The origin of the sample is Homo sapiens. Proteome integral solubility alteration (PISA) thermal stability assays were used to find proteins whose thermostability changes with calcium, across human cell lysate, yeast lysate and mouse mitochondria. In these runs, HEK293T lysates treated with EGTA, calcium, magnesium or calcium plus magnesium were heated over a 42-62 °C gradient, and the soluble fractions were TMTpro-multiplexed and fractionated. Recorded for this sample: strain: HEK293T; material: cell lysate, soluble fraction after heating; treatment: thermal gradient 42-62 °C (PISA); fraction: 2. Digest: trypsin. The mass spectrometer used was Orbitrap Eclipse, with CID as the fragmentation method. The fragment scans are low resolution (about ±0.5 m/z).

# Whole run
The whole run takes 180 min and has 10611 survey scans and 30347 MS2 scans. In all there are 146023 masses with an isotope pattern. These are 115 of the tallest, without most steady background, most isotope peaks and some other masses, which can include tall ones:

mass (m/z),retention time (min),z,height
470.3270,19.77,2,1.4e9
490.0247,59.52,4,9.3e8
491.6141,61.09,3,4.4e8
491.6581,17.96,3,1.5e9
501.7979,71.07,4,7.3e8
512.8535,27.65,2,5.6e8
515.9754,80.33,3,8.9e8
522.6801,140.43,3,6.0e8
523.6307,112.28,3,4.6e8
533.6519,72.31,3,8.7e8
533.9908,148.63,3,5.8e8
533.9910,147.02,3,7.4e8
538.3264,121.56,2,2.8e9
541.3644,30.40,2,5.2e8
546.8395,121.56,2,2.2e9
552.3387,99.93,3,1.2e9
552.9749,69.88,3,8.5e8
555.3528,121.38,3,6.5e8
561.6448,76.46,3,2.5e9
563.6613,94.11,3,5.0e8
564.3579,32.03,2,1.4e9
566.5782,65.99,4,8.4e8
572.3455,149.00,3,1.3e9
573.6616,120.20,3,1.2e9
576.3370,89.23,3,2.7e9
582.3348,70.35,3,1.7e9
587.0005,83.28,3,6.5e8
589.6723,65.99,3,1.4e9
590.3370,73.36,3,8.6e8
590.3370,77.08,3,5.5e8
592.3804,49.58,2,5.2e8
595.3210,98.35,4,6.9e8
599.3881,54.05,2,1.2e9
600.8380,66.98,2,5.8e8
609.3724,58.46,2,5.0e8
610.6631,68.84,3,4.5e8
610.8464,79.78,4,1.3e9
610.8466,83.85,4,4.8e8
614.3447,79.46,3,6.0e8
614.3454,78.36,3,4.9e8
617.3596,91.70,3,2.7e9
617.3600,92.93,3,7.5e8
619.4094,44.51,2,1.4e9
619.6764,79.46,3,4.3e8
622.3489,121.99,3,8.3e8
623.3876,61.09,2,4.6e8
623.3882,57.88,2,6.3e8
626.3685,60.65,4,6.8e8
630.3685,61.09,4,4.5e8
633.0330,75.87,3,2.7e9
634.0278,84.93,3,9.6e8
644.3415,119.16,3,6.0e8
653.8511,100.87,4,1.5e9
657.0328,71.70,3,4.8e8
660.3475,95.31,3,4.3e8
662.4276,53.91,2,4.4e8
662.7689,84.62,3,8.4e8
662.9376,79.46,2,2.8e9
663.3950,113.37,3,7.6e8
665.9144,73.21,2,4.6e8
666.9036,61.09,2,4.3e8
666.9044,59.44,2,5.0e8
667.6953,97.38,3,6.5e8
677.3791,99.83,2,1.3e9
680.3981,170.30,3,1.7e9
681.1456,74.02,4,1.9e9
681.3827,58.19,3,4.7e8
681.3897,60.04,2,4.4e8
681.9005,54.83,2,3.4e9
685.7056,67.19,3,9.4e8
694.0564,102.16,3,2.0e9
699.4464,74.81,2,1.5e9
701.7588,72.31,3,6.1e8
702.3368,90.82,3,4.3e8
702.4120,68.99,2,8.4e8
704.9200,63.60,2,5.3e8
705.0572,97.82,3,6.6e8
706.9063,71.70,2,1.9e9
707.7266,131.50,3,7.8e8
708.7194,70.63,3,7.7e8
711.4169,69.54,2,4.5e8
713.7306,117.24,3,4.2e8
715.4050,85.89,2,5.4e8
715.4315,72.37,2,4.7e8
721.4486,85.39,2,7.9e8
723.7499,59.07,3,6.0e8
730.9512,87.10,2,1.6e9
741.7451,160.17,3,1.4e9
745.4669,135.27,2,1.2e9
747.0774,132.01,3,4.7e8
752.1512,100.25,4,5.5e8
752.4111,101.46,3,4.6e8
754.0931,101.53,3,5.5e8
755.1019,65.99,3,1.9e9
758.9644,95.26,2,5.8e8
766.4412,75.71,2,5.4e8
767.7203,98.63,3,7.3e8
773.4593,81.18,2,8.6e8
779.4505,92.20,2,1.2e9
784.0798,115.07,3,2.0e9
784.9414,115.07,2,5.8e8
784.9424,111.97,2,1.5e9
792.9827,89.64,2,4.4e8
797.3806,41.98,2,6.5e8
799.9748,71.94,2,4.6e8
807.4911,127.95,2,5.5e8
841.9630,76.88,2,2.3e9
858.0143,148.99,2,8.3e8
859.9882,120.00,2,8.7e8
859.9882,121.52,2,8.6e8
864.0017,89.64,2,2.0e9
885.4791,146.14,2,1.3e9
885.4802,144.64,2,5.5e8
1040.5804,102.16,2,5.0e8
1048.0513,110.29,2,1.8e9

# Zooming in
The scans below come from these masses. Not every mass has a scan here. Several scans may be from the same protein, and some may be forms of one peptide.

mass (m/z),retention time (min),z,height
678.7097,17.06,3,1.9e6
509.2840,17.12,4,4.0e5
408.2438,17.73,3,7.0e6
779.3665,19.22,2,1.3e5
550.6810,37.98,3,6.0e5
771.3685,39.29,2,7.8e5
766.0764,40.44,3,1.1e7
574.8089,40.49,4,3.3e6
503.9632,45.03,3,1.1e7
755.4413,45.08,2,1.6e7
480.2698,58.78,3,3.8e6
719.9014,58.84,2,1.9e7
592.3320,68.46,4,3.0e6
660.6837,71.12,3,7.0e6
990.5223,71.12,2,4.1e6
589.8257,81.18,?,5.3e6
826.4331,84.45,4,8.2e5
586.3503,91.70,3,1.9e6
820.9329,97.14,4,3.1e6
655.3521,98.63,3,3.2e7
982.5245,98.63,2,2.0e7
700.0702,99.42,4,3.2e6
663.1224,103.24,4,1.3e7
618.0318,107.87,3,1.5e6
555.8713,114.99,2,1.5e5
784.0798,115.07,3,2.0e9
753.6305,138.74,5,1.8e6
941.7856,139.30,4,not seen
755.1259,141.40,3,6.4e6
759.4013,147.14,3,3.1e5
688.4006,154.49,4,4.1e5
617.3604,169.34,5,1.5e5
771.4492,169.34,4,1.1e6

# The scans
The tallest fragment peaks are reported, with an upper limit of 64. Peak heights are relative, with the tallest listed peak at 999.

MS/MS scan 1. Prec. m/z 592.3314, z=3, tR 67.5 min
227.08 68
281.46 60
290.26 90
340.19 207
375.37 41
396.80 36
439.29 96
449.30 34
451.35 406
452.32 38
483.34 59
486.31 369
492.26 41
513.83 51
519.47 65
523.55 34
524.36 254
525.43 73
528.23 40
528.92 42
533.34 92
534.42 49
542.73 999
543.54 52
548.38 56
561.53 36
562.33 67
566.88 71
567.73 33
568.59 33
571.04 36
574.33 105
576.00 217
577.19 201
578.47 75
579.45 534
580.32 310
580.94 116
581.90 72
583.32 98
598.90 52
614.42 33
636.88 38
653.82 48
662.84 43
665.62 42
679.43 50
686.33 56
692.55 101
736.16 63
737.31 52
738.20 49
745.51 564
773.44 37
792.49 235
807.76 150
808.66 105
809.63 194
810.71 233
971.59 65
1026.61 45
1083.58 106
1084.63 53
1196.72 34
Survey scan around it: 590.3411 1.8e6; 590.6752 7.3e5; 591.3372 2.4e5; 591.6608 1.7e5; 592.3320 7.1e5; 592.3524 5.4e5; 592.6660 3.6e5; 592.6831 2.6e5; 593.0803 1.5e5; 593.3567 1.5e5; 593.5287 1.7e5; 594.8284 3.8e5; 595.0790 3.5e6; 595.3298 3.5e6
First choice: unassigned

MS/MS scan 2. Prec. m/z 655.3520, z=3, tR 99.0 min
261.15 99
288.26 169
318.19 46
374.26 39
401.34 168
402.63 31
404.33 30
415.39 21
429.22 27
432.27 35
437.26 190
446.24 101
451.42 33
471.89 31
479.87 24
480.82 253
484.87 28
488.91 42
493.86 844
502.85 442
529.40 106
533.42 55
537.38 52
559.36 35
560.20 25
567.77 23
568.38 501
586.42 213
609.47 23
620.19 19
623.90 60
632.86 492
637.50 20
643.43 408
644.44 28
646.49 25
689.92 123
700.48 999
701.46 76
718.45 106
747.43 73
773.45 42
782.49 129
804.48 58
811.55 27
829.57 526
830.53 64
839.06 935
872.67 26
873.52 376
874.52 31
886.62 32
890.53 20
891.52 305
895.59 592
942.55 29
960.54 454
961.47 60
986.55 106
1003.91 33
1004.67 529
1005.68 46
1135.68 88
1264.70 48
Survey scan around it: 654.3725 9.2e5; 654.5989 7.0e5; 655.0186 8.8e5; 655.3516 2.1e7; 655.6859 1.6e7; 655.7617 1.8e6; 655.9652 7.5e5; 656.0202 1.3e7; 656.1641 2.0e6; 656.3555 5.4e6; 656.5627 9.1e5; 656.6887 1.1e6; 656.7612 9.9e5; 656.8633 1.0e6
First choice: [+304.2071]-VEVDGSIMEGGGQILR (confidence 0.99)
Protein: RNA 3'-terminal phosphate cyclase (RTCA, O00442)
Fragment assignments: y7 at 700.48, b14++ at 839.06, b15++ at 895.59, b7 at 1004.67, y8 at 829.57, b8++ or y5-H2O at 568.38, b9++ at 632.86, y9 at 960.54, b7++ at 502.85, y6 at 643.43, b6-H2O at 873.52, b6 at 891.52, y9++ at 480.82, y5 at 586.42, y2 at 288.26, y3 at 401.34, b13++ at 782.49, b11++ at 689.92, b12++ at 718.45, y4 at 529.40, b7-H2O at 986.55, b6++ at 446.24, b8 at 1135.68, y7 M+1 at 701.46, b4 at 747.43, y8 M+1 at 830.53, y9 M+1 at 961.47, b9-H2O++ at 623.90, b5 at 804.48, b2 at 533.42, y10++ at 537.38, b9 at 1264.70, b7 M+1 at 1005.68, b13-H2O++ at 773.45, b8-H2O++ at 559.36, b15-H2O++ at 886.62, b6-H2O M+1 at 874.52, b1 at 404.33, y9-H2O at 942.55, y6 M+1 at 644.44, y12++ at 609.47, y8++ at 415.39

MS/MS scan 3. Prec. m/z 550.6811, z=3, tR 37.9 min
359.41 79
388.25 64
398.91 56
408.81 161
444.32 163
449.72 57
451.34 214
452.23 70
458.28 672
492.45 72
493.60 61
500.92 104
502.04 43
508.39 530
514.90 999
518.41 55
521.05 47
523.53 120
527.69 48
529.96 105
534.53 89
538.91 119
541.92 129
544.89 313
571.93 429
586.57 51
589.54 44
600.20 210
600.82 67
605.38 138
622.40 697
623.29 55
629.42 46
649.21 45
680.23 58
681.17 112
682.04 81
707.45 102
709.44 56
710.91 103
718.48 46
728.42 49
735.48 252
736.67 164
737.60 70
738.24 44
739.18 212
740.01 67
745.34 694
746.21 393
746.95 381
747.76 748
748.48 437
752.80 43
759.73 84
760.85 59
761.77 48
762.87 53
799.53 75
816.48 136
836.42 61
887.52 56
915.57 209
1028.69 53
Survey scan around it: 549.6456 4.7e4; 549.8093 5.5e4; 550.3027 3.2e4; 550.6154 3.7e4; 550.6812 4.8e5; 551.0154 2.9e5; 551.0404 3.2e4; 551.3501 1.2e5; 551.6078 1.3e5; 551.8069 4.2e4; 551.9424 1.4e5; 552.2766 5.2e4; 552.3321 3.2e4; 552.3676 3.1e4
First choice: [+304.2071]-RGAGVAVLNGK[+304.2071] (confidence 0.99)
Protein: Influenza virus NS1A-binding protein (IVNS1ABP, Q9Y6Y0)
Fragment assignments: b8++ at 514.90, y3 at 622.40, b5 at 745.34, b7++ at 458.28, y2 at 508.39, b9++ at 571.93, b5 M+1 at 746.21, prec-H2O+++ at 544.89, y4 at 735.48, y1 at 451.34, b10++ at 600.20, b7 at 915.57, b6++ at 408.81, y3-NH3 at 605.38, b6 at 816.48, b6-NH3 at 799.53, y1 M+1 at 452.23, y3 M+1 at 623.29, b2 at 518.41, b8 at 1028.69, b5-NH3 at 728.42, b4-NH3 at 629.42, y4-NH3 at 718.48

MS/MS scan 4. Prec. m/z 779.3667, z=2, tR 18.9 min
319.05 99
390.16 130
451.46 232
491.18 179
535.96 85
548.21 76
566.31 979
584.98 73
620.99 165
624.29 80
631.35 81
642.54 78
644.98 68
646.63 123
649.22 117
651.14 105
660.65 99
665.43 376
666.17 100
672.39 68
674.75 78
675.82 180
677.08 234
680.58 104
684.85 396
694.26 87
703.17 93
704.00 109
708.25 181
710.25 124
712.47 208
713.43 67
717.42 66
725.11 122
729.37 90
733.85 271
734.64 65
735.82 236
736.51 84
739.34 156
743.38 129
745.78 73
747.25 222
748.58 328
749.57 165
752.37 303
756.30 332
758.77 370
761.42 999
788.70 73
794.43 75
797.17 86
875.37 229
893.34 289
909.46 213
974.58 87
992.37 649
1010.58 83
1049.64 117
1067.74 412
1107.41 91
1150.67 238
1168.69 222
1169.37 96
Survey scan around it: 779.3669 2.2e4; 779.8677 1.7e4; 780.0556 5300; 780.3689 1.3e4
First choice: [+42.0106]-M[+15.9949]EATGTDEVDK[+304.2071] (confidence 0.99)
Protein: Cysteine protease ATG4C (ATG4C, Q96DT6)
Fragment assignments: y2 at 566.31, b9 at 992.37, y7 at 1067.74, y10++ at 684.85, y3 at 665.43, b8 at 893.34, y1 at 451.46, b8-H2O at 875.37, y8 at 1168.69, y5 at 909.46, b4 at 491.18, b3 at 390.16, b6 at 649.22, b2 at 319.05, b10 at 1107.41, y6 at 1010.58, b5 at 548.21, y4 at 794.43, y8++ at 584.98

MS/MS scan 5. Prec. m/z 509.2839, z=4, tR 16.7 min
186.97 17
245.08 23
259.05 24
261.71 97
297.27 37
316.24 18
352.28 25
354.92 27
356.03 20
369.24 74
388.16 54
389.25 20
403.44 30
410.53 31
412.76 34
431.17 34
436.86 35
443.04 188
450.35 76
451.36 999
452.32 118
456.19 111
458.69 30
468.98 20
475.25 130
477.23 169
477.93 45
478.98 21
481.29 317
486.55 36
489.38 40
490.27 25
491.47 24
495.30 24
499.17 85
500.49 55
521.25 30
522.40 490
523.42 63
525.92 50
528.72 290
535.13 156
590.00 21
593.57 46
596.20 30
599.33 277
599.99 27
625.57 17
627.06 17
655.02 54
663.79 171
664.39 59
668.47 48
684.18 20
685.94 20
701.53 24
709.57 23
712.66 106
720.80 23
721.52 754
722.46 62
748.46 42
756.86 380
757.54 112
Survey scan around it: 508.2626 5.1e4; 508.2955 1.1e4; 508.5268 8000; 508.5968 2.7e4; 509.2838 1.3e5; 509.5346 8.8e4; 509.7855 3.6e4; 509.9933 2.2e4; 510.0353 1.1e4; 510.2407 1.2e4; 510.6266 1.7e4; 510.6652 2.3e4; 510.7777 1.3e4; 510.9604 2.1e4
First choice: [+304.2071]-K[+304.2071]SEDEEDAAK[+304.2071] (confidence 0.99)
Protein: RNA 3'-terminal phosphate cyclase (RTCA, O00442)
Fragment assignments: y1 at 451.36, b7++ at 721.52, y2 at 522.40, b8++ at 756.86, b5++ at 599.33, b6++ at 663.79, b3++ at 477.23, b4++ at 535.13, y6-NH3++ or y6-H2O++ at 475.25, y1 M+1 at 452.32, b7-H2O++ at 712.66, y2++ at 261.71, y2 M+1 at 523.42, a1 at 709.57

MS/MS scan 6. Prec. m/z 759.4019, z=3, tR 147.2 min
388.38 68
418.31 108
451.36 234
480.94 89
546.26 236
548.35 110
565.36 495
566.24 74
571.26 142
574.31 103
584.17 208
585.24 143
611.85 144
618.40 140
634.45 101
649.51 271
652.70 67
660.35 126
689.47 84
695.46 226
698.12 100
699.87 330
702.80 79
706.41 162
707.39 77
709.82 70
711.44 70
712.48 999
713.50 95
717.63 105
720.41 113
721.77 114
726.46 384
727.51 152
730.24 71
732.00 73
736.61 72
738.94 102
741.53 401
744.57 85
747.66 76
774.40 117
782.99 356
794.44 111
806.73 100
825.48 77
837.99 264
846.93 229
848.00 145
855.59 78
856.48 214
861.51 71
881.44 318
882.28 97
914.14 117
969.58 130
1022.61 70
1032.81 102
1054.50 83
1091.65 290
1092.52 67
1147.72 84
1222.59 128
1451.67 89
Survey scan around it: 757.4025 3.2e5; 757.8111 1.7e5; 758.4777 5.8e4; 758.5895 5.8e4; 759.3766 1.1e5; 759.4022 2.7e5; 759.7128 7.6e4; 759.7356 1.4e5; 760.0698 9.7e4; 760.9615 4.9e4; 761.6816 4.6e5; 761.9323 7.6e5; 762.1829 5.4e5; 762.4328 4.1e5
First choice: [+304.2071]-LSEC[+57.0215]SPLMNDIFNK[+304.2071] (confidence 0.99)
Protein: Coatomer subunit beta (COPB1, P53618)
Fragment assignments: y3 at 712.48, y2 at 565.36, b10++ at 726.46, b11++ at 782.99, b5 at 881.44, b7 at 1091.65, b7++ at 546.26, y1 at 451.36, y3-NH3 at 695.46, b12++ at 856.48, b8++ at 611.85, b8 at 1222.59, b4 at 794.44, y2-NH3 at 548.35, b1 at 418.31, b3 at 634.45, b5 M+1 at 882.28, y3 M+1 at 713.50, b10 at 1451.67, y9-H2O++ at 689.47, y6 at 1054.50, y4 at 825.48, y2 M+1 at 566.24, b7 M+1 at 1092.52

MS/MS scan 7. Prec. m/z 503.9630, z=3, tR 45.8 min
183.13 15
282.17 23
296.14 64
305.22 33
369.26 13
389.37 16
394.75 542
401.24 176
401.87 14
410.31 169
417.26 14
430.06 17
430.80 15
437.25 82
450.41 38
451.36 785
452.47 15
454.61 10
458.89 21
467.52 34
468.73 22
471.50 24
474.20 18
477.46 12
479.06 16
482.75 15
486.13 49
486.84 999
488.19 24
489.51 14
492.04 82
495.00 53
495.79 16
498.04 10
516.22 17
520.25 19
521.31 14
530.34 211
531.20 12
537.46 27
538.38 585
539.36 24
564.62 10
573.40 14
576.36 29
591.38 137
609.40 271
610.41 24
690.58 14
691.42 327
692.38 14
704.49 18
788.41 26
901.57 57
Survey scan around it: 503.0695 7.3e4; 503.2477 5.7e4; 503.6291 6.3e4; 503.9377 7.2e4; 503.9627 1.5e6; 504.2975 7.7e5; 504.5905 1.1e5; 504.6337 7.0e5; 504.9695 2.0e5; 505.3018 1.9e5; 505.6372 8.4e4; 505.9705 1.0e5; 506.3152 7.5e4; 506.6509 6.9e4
First choice: [+304.2071]-EAADPLASK[+304.2071] (confidence 0.99)
Protein: Coatomer subunit beta (COPB1, P53618)
Fragment assignments: b7++ at 486.84, y1 at 451.36, y2 at 538.38, b5++ at 394.75, b4 at 691.42, y3 at 609.40, y5-H2O++ at 401.24, y5++ at 410.31, y3-H2O at 591.38, b6 at 901.57, y3++ at 305.22, b3 at 576.36, b5 at 788.41, y2 M+1 at 539.36, y3 M+1 at 610.41, y6-H2O++ at 458.89, y1 M+1 at 452.47, b4 M+1 at 692.38

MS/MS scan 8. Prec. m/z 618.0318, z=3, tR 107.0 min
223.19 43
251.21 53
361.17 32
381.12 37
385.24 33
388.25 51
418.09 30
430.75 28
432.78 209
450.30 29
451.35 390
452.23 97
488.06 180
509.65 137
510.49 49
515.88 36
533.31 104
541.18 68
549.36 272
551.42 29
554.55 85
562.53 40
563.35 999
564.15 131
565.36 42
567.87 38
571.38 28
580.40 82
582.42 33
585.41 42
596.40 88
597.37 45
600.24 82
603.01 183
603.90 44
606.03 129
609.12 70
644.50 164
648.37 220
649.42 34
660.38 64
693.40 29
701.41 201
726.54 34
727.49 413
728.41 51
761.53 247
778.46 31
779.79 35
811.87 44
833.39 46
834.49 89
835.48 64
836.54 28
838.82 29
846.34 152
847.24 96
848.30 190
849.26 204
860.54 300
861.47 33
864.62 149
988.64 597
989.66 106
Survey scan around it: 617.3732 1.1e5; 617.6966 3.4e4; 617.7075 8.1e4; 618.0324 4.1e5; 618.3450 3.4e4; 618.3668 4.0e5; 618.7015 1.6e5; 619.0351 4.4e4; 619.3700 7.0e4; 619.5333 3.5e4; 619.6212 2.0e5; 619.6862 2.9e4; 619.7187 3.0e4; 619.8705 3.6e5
First choice: [+304.2071]-LDDIVQHIYK[+304.2071] (confidence 0.99)
Protein: Sperm-associated antigen 5 (SPAG5, Q96R06)
Fragment assignments: b7++ at 563.35, b6 at 988.64, y3 at 727.49, y1 at 451.35, b5 at 860.54, b4 at 761.53, b3 at 648.37, y4++ at 432.78, b9++ at 701.41, y7++ at 603.01, y4 at 864.62, b6 M+1 at 989.66, b2 at 533.31, y1 M+1 at 452.23, y2-H2O at 596.40, b7-H2O++ at 554.55, y8++ at 660.38, y3 M+1 at 728.41, b3 M+1 at 649.42, b5 M+1 at 861.47, b5++ at 430.75

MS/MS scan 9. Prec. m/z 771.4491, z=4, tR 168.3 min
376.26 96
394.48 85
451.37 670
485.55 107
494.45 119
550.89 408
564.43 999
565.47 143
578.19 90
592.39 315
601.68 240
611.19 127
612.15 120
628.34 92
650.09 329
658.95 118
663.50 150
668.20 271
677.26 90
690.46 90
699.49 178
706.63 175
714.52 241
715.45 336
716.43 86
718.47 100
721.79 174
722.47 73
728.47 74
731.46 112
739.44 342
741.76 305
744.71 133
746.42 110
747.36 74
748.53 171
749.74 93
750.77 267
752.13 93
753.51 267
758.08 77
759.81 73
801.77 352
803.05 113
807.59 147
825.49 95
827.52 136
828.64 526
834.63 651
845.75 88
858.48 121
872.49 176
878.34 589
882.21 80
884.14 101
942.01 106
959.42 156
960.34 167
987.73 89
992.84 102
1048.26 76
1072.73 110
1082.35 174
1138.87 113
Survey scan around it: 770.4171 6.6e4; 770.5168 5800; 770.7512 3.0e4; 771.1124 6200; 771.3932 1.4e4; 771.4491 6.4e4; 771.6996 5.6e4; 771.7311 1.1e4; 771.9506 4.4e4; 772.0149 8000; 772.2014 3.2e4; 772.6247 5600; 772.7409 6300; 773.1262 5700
First choice: [+304.2071]-APVNTAELTDLLIQQNHIGSVIK[+304.2071] (confidence 0.99)
Protein: BRCA2 and CDKN1A-interacting protein (BCCIP, Q9P287)
Fragment assignments: y2 at 564.43, y1 at 451.37, b13++ at 828.64, b11++ at 715.45, y10++ at 714.52, b11-H2O++ at 706.63, b17++ at 1082.35, y3 at 663.50, y5 at 807.59, y2 M+1 at 565.47, y12++ at 827.52, b6 at 858.48, b18++ at 1138.87, b1 at 376.26, y14+++ at 628.34, b7 at 987.73

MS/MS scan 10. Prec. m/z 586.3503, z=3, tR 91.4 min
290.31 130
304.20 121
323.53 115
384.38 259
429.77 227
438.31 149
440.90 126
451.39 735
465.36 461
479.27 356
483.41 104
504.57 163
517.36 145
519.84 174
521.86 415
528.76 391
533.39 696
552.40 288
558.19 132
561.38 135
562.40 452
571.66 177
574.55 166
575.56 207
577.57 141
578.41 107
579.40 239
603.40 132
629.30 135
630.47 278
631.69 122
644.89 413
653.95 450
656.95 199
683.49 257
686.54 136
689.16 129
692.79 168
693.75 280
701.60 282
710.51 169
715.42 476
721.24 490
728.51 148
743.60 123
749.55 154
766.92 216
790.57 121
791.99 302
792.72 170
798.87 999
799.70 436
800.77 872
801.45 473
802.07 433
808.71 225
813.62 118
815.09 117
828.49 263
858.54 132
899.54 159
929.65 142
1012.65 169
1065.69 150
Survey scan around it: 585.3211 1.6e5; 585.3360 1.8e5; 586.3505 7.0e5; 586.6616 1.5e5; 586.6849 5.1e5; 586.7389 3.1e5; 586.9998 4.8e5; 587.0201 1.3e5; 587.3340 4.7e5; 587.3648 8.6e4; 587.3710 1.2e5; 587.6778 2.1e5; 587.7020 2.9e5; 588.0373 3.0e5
First choice: [+304.2071]-RNAVLAIYTIYR (confidence 0.99)
Protein: Coatomer subunit beta (COPB1, P53618)
Fragment assignments: y3 at 451.39, y5 at 715.42, b6++ at 465.36, b9++ at 653.95, b7++ at 521.86, b11++ at 791.99, y4 at 552.40, b10-H2O++ at 701.60, y6 at 828.49, b2 at 575.56, b10++ at 710.51, y8 at 1012.65, y7 at 899.54, b4-NH3 at 728.51, b6 at 929.65, b5 at 858.54, b8++ at 603.40

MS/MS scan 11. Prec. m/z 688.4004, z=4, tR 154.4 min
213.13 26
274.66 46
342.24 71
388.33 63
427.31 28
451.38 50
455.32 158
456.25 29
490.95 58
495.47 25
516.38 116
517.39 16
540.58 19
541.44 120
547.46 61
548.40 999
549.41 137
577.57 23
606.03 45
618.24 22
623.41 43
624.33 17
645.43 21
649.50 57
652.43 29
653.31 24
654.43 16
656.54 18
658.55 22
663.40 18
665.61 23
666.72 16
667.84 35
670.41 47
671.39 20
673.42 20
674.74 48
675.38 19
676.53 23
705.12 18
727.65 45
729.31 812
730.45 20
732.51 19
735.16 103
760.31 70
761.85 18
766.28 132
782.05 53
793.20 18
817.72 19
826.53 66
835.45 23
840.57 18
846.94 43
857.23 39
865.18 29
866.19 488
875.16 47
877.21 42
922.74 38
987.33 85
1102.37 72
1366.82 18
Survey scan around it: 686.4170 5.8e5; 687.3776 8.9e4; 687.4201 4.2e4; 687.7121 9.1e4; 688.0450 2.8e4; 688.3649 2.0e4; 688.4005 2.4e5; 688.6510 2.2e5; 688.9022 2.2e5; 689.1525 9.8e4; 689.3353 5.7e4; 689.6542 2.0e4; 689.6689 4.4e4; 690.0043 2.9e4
First choice: IVELPAPADFLSLSSETK[+304.2071]PK[+304.2071] (confidence 0.99)
Protein: Enhancer of mRNA-decapping protein 4 (EDC4, Q6P2E9)
Fragment assignments: y2 at 548.40, b4 at 455.32, y2 M+1 at 549.41, y16+++ at 766.28, y4++ at 541.44, b18++ at 1102.37, b3 at 342.24, b16-H2O++ at 826.53, y3++ at 490.95, y6++ at 649.50, y1 at 451.38, y5++ at 606.03, b14++ at 727.65, b6 at 623.41, b4 M+1 at 456.25, b2 at 213.13, b16++ at 835.45, b13 at 1366.82, b6 M+1 at 624.33

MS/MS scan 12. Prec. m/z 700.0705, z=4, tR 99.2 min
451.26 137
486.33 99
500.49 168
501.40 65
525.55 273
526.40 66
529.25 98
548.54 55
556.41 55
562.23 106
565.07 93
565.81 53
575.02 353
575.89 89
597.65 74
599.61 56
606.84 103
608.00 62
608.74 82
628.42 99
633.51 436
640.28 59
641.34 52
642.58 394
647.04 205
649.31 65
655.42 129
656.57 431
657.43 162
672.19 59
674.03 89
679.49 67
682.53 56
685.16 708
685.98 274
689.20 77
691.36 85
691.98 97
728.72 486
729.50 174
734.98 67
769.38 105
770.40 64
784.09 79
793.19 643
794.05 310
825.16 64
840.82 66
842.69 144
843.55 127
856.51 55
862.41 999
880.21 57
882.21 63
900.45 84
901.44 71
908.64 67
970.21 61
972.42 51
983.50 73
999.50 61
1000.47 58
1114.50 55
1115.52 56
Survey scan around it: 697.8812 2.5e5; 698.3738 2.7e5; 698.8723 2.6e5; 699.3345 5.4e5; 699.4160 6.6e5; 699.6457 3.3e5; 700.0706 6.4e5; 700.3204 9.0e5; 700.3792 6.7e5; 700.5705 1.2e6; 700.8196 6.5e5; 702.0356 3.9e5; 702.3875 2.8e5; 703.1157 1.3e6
First choice: DVPEDVAQEMVESGYVC[+57.0215]EGDHK[+304.2071] (confidence 0.99)
Protein: Serine/threonine-protein kinase WNK1 (WNK1, Q9H4A3)
Fragment assignments: y9++ at 685.16, y11++ at 793.19, y10++ at 728.72, y8++ at 656.57, y7++ at 575.02, y6++ at 525.55, y12++ at 842.69, y1 at 451.26, b6 at 655.42, y12+++ at 562.23, y11+++ at 529.25, y15+++ at 691.36, b9 at 983.50, b10 at 1114.50, y14++ at 972.42

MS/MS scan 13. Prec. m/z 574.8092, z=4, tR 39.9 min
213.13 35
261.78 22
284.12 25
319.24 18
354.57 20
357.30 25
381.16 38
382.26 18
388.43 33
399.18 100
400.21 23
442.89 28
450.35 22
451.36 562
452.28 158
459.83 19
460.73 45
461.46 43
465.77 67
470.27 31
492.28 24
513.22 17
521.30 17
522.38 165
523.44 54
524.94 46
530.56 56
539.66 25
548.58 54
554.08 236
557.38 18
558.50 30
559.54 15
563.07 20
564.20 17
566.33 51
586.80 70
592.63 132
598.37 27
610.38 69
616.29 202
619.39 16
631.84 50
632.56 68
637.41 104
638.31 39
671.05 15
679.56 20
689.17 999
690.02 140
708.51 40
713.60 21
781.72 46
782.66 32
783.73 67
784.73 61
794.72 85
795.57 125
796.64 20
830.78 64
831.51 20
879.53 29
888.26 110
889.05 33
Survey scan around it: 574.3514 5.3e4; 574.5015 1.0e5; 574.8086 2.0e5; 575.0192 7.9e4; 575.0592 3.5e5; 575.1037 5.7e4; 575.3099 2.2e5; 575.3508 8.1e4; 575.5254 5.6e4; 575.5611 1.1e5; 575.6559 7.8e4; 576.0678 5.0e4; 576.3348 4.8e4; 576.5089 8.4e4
First choice: [+304.2071]-GTVRPANDFNPDADAK[+304.2071] (confidence 0.90)
Protein: Annexin A6 (ANXA6, P08133)
Fragment assignments: b10++ at 689.17, y1 at 451.36, y2 at 522.38, y1 M+1 at 452.28, b14++ at 888.26, y3 at 637.41, b12++ at 794.72, y2 M+1 at 523.44, b9++ at 631.84, y4 at 708.51, y3 M+1 at 638.31, b8++ at 558.50

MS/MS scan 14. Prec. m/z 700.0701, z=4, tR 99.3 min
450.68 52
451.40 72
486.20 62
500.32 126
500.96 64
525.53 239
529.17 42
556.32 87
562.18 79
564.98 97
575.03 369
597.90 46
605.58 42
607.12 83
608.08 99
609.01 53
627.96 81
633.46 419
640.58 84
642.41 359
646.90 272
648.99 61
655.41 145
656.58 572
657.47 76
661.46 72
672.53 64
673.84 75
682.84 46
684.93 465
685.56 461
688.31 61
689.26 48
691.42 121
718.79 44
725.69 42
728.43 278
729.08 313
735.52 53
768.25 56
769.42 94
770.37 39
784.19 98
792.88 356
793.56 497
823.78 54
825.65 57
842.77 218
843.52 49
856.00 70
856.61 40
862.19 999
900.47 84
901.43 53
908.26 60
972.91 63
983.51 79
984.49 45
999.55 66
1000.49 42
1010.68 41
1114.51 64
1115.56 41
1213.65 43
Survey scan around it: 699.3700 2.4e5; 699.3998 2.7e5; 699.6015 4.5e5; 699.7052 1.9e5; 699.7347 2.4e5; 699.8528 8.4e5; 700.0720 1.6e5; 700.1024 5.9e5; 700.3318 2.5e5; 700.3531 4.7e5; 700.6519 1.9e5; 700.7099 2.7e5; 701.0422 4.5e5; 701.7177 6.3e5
The same precursor as scan 12 and at about the same time. Shared peaks include scan 12's y6++, y7++, y8++, y9++, y10++, y11++, y12++ and y15+++.
First choice: DVPEDVAQEMVESGYVC[+57.0215]EGDHK[+304.2071] (confidence 0.99)
Protein: Serine/threonine-protein kinase WNK1 (WNK1, Q9H4A3)
Fragment assignments: y20+++ at 862.19, y8++ at 656.58, y9++ at 684.93, y7++ at 575.03, y11++ at 792.88, y10++ at 728.43, y6++ at 525.53, y12++ at 842.77, b6 at 655.41, y15+++ at 691.42, b5 at 556.32, b11++ at 607.12, b9 at 983.51, y1 at 451.40, b10 at 1114.51, b9 M+1 at 984.49, b11 at 1213.65, b10 M+1 at 1115.56

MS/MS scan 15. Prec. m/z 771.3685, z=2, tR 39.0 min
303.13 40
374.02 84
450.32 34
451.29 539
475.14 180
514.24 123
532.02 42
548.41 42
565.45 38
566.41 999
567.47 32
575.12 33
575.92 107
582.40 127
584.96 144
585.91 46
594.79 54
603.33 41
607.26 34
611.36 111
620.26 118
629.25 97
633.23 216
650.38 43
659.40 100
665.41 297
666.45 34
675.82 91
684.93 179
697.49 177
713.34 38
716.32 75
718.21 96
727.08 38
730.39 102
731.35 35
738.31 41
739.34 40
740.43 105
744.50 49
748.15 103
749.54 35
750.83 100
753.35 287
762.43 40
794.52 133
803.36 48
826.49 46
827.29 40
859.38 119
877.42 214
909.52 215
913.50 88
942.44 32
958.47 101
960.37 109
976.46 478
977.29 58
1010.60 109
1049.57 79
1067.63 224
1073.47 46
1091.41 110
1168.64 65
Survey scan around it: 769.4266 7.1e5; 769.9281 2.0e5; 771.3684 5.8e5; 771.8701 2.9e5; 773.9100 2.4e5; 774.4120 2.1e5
Against scan 4, this peptide measures about 16.00 Da lighter. Recurring here: scan 4's y3, y4, y5, y6, y7, y8, y8++ and y10++. Shifted by that mass: that scan's b2 to 303.13, b4 to 475.14, b6 to 633.23, b8 to 877.42, b9 to 976.46.
First choice: [+42.0106]-MEATGTDEVDK[+304.2071] (confidence 0.99)
Protein: Cysteine protease ATG4C (ATG4C, Q96DT6)
Fragment assignments: y2 at 566.41, y1 at 451.29, b9 at 976.46, y3 at 665.41, y7 at 1067.63, b6 at 633.23, y5 at 909.52, b8 at 877.42, b4 at 475.14, y10++ at 684.93, y8++ at 584.96, y4 at 794.52, b5-H2O at 514.24, b8-H2O at 859.38, y9++ at 620.26, y9-H2O++ at 611.36, b10 at 1091.41, y6 at 1010.60, b7-H2O at 730.39, b9-H2O at 958.47, y7-H2O at 1049.57, y8 at 1168.64, b9 M+1 at 977.29, b10-H2O at 1073.47, y2-H2O at 548.41, b2 at 303.13, prec-H2O++ at 762.43, b7-H2O M+1 at 731.35, y3 M+1 at 666.45, y2 M+1 at 567.47

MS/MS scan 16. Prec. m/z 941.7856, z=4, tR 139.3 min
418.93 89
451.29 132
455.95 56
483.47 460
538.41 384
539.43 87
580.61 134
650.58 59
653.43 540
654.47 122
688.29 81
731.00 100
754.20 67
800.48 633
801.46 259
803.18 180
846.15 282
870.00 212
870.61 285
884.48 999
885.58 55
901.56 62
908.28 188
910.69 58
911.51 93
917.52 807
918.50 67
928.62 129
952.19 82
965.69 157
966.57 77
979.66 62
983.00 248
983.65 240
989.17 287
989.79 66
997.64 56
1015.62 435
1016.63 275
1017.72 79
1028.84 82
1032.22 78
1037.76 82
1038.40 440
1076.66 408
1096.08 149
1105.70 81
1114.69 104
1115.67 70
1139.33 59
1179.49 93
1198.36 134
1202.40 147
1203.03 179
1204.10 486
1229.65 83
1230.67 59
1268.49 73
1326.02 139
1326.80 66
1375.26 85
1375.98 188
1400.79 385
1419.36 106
First choice: [+304.2071]-K[+304.2071]VEPPFK[+304.2071]PLLQSEEDVSQFDSK[+304.2071] (confidence 0.99)
Protein: Ribosomal protein S6 kinase beta-1 (RPS6KB1, P23443)
Fragment assignments: b15+++ at 884.48, b16+++ at 917.52, y4 at 800.48, y3 at 653.43, b13++ at 1204.10, b3++ at 483.47, b19+++ at 1038.40, y6 at 1015.62, b20+++ at 1076.66, y2 at 538.41, b18+++ at 989.17, b14+++ at 846.15, y6 M+1 at 1016.63, y4 M+1 at 801.46, b7++ at 870.00, b13+++ at 803.18, b3 at 965.69, b11++ at 1096.08, b15++ at 1326.02, b5++ at 580.61, y1 at 451.29, y5 at 928.62, y3 M+1 at 654.47, y7 at 1114.69, b11+++ at 731.00, y5-NH3 at 911.51, b2++ at 418.93, y2 M+1 at 539.43, b16++ at 1375.26, y8 at 1229.65, b3 M+1 at 966.57, b14++ at 1268.49, y7 M+1 at 1115.67, y18+++ at 901.56, y8 M+1 at 1230.67, b12++ at 1139.33, y5-H2O at 910.69, y6-H2O at 997.64

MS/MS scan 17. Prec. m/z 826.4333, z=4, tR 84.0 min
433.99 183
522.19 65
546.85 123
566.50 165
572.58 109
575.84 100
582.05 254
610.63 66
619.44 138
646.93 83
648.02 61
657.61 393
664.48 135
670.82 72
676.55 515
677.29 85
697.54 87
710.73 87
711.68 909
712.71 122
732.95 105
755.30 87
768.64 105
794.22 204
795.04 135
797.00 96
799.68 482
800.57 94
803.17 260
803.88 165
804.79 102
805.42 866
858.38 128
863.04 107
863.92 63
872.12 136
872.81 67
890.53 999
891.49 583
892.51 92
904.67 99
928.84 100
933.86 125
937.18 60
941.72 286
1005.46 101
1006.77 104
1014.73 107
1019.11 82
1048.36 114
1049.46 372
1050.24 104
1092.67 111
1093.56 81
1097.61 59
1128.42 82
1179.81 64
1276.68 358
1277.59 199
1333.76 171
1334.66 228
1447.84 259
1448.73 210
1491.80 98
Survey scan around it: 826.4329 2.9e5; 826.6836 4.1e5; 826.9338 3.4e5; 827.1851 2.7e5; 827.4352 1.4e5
First choice: [+304.2071]-EK[+304.2071]PELSEPSHLNGPSSDPEAAFLSR (confidence 0.99)
Protein: Serine/threonine-protein kinase WNK1 (WNK1, Q9H4A3)
Fragment assignments: y8 at 890.53, b7++ at 711.68, b17+++ at 805.42, y8 M+1 at 891.49, b13+++ at 676.55, b12+++ at 657.61, y20++ at 1049.46, y12 at 1276.68, y18++ at 941.72, y14 at 1447.84, y14 M+1 at 1448.73, y12 M+1 at 1277.59, b2++ at 433.99, y13 at 1333.76, b10++ at 872.12, y6 at 664.48, y10++ or b4++ at 546.85, y10 or b4 at 1092.67, b11++ at 928.84, b6++ at 646.93, y4 at 522.19, y11 at 1179.81

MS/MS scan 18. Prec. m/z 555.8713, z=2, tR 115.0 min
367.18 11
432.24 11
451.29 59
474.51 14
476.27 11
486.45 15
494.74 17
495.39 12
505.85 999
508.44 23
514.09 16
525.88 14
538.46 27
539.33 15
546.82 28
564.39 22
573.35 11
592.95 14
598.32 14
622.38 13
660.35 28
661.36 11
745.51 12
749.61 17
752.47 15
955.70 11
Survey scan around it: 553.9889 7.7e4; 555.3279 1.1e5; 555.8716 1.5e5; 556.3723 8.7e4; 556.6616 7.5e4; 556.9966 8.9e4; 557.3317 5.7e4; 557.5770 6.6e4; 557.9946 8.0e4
First choice: unassigned

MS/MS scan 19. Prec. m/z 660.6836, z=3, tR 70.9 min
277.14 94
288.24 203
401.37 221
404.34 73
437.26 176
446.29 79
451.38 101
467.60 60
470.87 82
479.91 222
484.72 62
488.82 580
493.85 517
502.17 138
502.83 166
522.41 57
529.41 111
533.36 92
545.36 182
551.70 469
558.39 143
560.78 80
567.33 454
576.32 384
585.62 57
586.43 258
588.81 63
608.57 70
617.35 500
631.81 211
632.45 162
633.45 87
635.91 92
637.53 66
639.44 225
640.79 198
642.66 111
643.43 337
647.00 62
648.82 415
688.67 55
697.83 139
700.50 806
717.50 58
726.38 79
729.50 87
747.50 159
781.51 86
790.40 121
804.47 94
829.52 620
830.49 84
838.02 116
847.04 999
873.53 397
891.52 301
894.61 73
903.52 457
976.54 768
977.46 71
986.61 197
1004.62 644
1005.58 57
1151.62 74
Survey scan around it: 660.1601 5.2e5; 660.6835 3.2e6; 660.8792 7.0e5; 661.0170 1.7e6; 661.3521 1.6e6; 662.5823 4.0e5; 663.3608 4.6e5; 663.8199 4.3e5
Relative to scan 2, this peptide measures about 15.99 Da heavier. Recurring here: that scan's b7++, y2, y3, y4, y5, y6, y7 and y8. Shifted by that mass, divided by the ion's charge: that scan's b8 to 1151.62, b9++ to 640.79, b11++ to 697.83, b12++ to 726.38, b13++ to 790.40.
First choice: [+304.2071]-VEVDGSIM[+15.9949]EGGGQILR (confidence 0.99)
Protein: RNA 3'-terminal phosphate cyclase (RTCA, O00442)
Fragment assignments: b14++ at 847.04, y7 at 700.50, y9 at 976.54, b7 at 1004.62, y8 at 829.52, y9++ at 488.82, y12++ at 617.35, b15++ at 903.52, b8-H2O++ at 567.33, b6-H2O at 873.53, b8++ at 576.32, y6 at 643.43, b6 at 891.52, y5 at 586.43, y9-H2O++ at 479.91, y3 at 401.37, y2 at 288.24, b9++ at 640.79, b7-H2O at 986.61, y10++ at 545.36, b7++ at 502.83, b3 at 632.45, b4 at 747.50, b11++ at 697.83, b13++ at 790.40, b14-H2O++ at 838.02, y4 at 529.41, b5 at 804.47, b2 at 533.36, b3 M+1 at 633.45, b4-H2O at 729.50, b13-H2O++ at 781.51, y8 M+1 at 830.49, b12++ at 726.38, b6++ at 446.29, b8 at 1151.62, b15-H2O++ at 894.61, b1 at 404.34, y9 M+1 at 977.46, y12-H2O++ at 608.57, y11++ at 588.81, b12-H2O++ at 717.50, b7 M+1 at 1005.58

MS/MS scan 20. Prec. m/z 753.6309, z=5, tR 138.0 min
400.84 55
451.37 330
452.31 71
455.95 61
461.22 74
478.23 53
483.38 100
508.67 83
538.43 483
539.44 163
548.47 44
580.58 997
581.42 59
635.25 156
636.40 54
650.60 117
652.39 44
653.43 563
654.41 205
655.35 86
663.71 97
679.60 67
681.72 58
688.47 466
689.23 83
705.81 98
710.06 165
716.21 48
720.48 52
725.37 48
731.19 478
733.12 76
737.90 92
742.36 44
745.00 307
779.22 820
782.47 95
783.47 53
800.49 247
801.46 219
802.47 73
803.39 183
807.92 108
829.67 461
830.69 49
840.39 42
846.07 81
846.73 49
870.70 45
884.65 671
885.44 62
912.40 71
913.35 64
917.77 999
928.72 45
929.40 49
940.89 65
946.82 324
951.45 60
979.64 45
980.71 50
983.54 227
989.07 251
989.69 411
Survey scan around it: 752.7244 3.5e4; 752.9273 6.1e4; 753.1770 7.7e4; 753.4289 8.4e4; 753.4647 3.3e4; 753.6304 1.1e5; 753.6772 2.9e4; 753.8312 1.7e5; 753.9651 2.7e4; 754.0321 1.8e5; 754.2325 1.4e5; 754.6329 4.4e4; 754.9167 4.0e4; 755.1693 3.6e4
Same neutral mass as scan 16, at another charge. Recurring here: that scan's b5++, b11+++, b14+++, b18+++, y1, y2, y3 and y4.
First choice: [+304.2071]-K[+304.2071]VEPPFK[+304.2071]PLLQSEEDVSQFDSK[+304.2071] (confidence 0.99)
Protein: Ribosomal protein S6 kinase beta-1 (RPS6KB1, P23443)
Fragment assignments: b5++ at 580.58, y3 at 653.43, y2 at 538.43, b11+++ at 731.19, y1 at 451.37, b18+++ at 989.07, y4 at 800.49, y3 M+1 at 654.41, y2 M+1 at 539.44, b3++ at 483.38, y4-H2O at 782.47, b14+++ at 846.07, y1 M+1 at 452.31

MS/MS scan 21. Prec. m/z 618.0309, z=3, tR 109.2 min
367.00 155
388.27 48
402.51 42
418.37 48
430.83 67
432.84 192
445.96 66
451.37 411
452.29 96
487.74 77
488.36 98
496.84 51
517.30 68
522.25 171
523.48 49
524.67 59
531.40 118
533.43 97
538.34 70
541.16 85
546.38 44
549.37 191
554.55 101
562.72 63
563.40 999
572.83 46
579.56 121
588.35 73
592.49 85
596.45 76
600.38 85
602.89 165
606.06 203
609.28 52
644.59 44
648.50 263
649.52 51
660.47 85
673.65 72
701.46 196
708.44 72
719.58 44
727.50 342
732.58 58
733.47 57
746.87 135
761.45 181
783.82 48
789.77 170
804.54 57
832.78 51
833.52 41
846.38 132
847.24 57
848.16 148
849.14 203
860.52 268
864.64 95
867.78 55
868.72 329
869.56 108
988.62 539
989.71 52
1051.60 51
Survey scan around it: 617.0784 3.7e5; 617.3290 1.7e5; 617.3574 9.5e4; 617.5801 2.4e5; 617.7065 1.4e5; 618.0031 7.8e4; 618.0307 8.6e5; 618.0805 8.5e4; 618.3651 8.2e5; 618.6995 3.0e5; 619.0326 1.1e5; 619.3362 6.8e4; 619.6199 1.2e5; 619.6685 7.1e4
Same precursor as scan 8, but 2 min later. The peaks in common include that scan's b7++, b9++, y1, y3, y4, y4++, y7++ and y8++.
First choice: [+304.2071]-LDDIVQHIYK[+304.2071] (confidence 0.99)
Protein: Sperm-associated antigen 5 (SPAG5, Q96R06)
Fragment assignments: b7++ at 563.40, b6 at 988.62, y1 at 451.37, y3 at 727.50, b5 at 860.52, b3 at 648.50, b9++ at 701.46, y4++ at 432.84, b4 at 761.45, y7++ at 602.89, b7-H2O++ at 554.55, b2 at 533.43, y1 M+1 at 452.29, y4 at 864.64, y8++ at 660.47, y2-H2O at 596.45, b5++ at 430.83, b6 M+1 at 989.71, b3 M+1 at 649.52, y5++ at 496.84, b1 at 418.37, y6++ at 546.38

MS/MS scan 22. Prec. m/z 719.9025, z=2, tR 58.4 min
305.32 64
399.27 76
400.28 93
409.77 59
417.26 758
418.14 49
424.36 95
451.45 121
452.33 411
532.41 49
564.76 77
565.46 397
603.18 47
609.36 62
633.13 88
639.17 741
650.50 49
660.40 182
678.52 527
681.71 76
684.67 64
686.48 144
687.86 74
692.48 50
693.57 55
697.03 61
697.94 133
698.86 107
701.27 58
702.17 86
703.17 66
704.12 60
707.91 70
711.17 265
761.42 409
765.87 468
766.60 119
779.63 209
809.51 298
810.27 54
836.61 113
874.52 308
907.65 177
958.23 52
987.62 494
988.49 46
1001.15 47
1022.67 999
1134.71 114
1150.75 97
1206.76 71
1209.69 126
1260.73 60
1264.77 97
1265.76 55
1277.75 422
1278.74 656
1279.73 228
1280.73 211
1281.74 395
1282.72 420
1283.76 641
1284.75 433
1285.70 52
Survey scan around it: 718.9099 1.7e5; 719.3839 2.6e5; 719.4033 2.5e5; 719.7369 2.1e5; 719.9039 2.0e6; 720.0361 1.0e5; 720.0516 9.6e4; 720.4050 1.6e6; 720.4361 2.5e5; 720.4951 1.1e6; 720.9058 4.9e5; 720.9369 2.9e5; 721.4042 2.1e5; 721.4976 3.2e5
First choice: [+304.2071]-FLITGADQNR (confidence 0.99)
Protein: Enhancer of mRNA-decapping protein 4 (EDC4, Q6P2E9)
Fragment assignments: b7 at 1022.67, y3 at 417.26, b3 at 678.52, y9 at 987.62, b1 at 452.33, y7 at 761.42, b2 at 565.46, y8 at 874.52, prec-H2O++ at 711.17, b4 at 779.63, y6 at 660.40, b6 at 907.65, b5 at 836.61, b8 at 1150.75, b9 at 1264.77, a1 at 424.36, y3-NH3 at 400.28, y3-H2O at 399.27, b9 M+1 at 1265.76, y4 at 532.41, y3 M+1 at 418.14, a3 at 650.50, y9 M+1 at 988.49

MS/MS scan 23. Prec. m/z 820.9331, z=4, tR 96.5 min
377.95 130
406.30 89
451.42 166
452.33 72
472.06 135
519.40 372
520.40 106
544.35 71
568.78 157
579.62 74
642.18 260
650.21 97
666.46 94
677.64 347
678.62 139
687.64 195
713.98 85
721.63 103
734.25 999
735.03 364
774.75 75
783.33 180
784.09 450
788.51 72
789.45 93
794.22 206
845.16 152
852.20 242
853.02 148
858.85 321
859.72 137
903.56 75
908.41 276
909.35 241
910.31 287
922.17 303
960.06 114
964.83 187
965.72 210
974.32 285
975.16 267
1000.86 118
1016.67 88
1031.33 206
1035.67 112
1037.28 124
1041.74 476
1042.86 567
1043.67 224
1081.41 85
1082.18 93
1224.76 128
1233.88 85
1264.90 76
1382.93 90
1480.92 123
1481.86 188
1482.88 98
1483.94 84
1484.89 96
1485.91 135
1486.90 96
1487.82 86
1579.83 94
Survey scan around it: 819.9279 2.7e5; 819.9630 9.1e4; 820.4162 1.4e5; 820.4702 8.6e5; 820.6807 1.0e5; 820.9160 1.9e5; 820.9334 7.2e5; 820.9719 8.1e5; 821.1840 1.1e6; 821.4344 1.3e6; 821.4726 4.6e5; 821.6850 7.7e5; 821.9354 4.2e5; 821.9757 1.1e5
First choice: [+304.2071]-TLPAESGC[+57.0215]TIEDHVIAGNVEEFRK[+304.2071] (confidence 0.99)
Protein: Cysteine protease ATG4C (ATG4C, Q96DT6)
Fragment assignments: y10++ at 734.25, b2 at 519.40, y9++ at 677.64, b13++ at 858.85, y14++ at 974.32, b14++ at 908.41, y8++ at 642.18, y12++ at 852.20, b4 or y15+++ at 687.64, b15++ at 964.83, y1 at 451.42, y12+++ at 568.78, y3++ at 377.95, b2 M+1 at 520.40, b1 at 406.30, y16++ at 1081.41, b6 at 903.56, a5 at 788.51

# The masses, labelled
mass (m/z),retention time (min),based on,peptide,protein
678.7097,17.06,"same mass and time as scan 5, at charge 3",[+304.2071]-K[+304.2071]SEDEEDAAK[+304.2071],RTCA
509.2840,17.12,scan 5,[+304.2071]-K[+304.2071]SEDEEDAAK[+304.2071],RTCA
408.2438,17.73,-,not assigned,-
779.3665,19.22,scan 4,[+42.0106]-M[+15.9949]EATGTDEVDK[+304.2071],ATG4C
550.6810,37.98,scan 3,[+304.2071]-RGAGVAVLNGK[+304.2071],IVNS1ABP
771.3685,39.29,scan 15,[+42.0106]-MEATGTDEVDK[+304.2071],ATG4C
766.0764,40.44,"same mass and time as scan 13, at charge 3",[+304.2071]-GTVRPANDFNPDADAK[+304.2071],ANXA6
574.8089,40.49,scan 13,[+304.2071]-GTVRPANDFNPDADAK[+304.2071],ANXA6
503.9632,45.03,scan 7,[+304.2071]-EAADPLASK[+304.2071],COPB1
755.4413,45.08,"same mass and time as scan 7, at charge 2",[+304.2071]-EAADPLASK[+304.2071],COPB1
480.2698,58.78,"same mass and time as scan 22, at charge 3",[+304.2071]-FLITGADQNR,EDC4
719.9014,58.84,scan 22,[+304.2071]-FLITGADQNR,EDC4
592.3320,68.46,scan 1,not assigned,-
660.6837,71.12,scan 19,[+304.2071]-VEVDGSIM[+15.9949]EGGGQILR,RTCA
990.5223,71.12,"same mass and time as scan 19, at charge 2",[+304.2071]-VEVDGSIM[+15.9949]EGGGQILR,RTCA
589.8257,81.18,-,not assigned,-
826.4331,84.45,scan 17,[+304.2071]-EK[+304.2071]PELSEPSHLNGPSSDPEAAFLSR,WNK1
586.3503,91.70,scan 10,[+304.2071]-RNAVLAIYTIYR,COPB1
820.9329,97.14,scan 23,[+304.2071]-TLPAESGC[+57.0215]TIEDHVIAGNVEEFRK[+304.2071],ATG4C
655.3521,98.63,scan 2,[+304.2071]-VEVDGSIMEGGGQILR,RTCA
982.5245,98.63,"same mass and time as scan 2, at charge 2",[+304.2071]-VEVDGSIMEGGGQILR,RTCA
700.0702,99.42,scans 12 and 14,DVPEDVAQEMVESGYVC[+57.0215]EGDHK[+304.2071],WNK1
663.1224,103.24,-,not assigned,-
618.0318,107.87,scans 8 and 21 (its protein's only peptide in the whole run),[+304.2071]-LDDIVQHIYK[+304.2071],SPAG5 (rests on one peptide)
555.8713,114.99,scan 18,not assigned,-
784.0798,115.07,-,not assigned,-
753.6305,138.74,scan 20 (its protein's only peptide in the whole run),[+304.2071]-K[+304.2071]VEPPFK[+304.2071]PLLQSEEDVSQFDSK[+304.2071],RPS6KB1 (rests on one peptide)
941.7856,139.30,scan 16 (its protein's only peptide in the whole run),[+304.2071]-K[+304.2071]VEPPFK[+304.2071]PLLQSEEDVSQFDSK[+304.2071],RPS6KB1 (rests on one peptide)
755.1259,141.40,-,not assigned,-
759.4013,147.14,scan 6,[+304.2071]-LSEC[+57.0215]SPLMNDIFNK[+304.2071],COPB1
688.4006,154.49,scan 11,IVELPAPADFLSLSSETK[+304.2071]PK[+304.2071],EDC4
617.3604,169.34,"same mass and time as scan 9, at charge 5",[+304.2071]-APVNTAELTDLLIQQNHIGSVIK[+304.2071],BCCIP
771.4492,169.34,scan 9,[+304.2071]-APVNTAELTDLLIQQNHIGSVIK[+304.2071],BCCIP

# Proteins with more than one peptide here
- Scans 2, 5 and 19: 2 peptides of RNA 3'-terminal phosphate cyclase (RTCA, O00442). These scans cover residues 6-21 and 340-349 of its 366 residues.
- Scans 4, 15 and 23: 2 peptides of Cysteine protease ATG4C (ATG4C, Q96DT6). These scans cover residues 1-11 and 58-81 of its 458 residues.
- Scans 6, 7 and 10: 3 peptides of Coatomer subunit beta (COPB1, P53618). These scans cover residues 153-164, 620-633 and 704-712 of its 953 residues.
- Scans 11 and 22: 2 peptides of Enhancer of mRNA-decapping protein 4 (EDC4, Q6P2E9). These scans cover residues 369-378 and 572-591 of its 1401 residues.
- Scans 12, 14 and 17: 2 peptides of Serine/threonine-protein kinase WNK1 (WNK1, Q9H4A3). These scans cover residues 531-552 and 1997-2021 of its 2382 residues.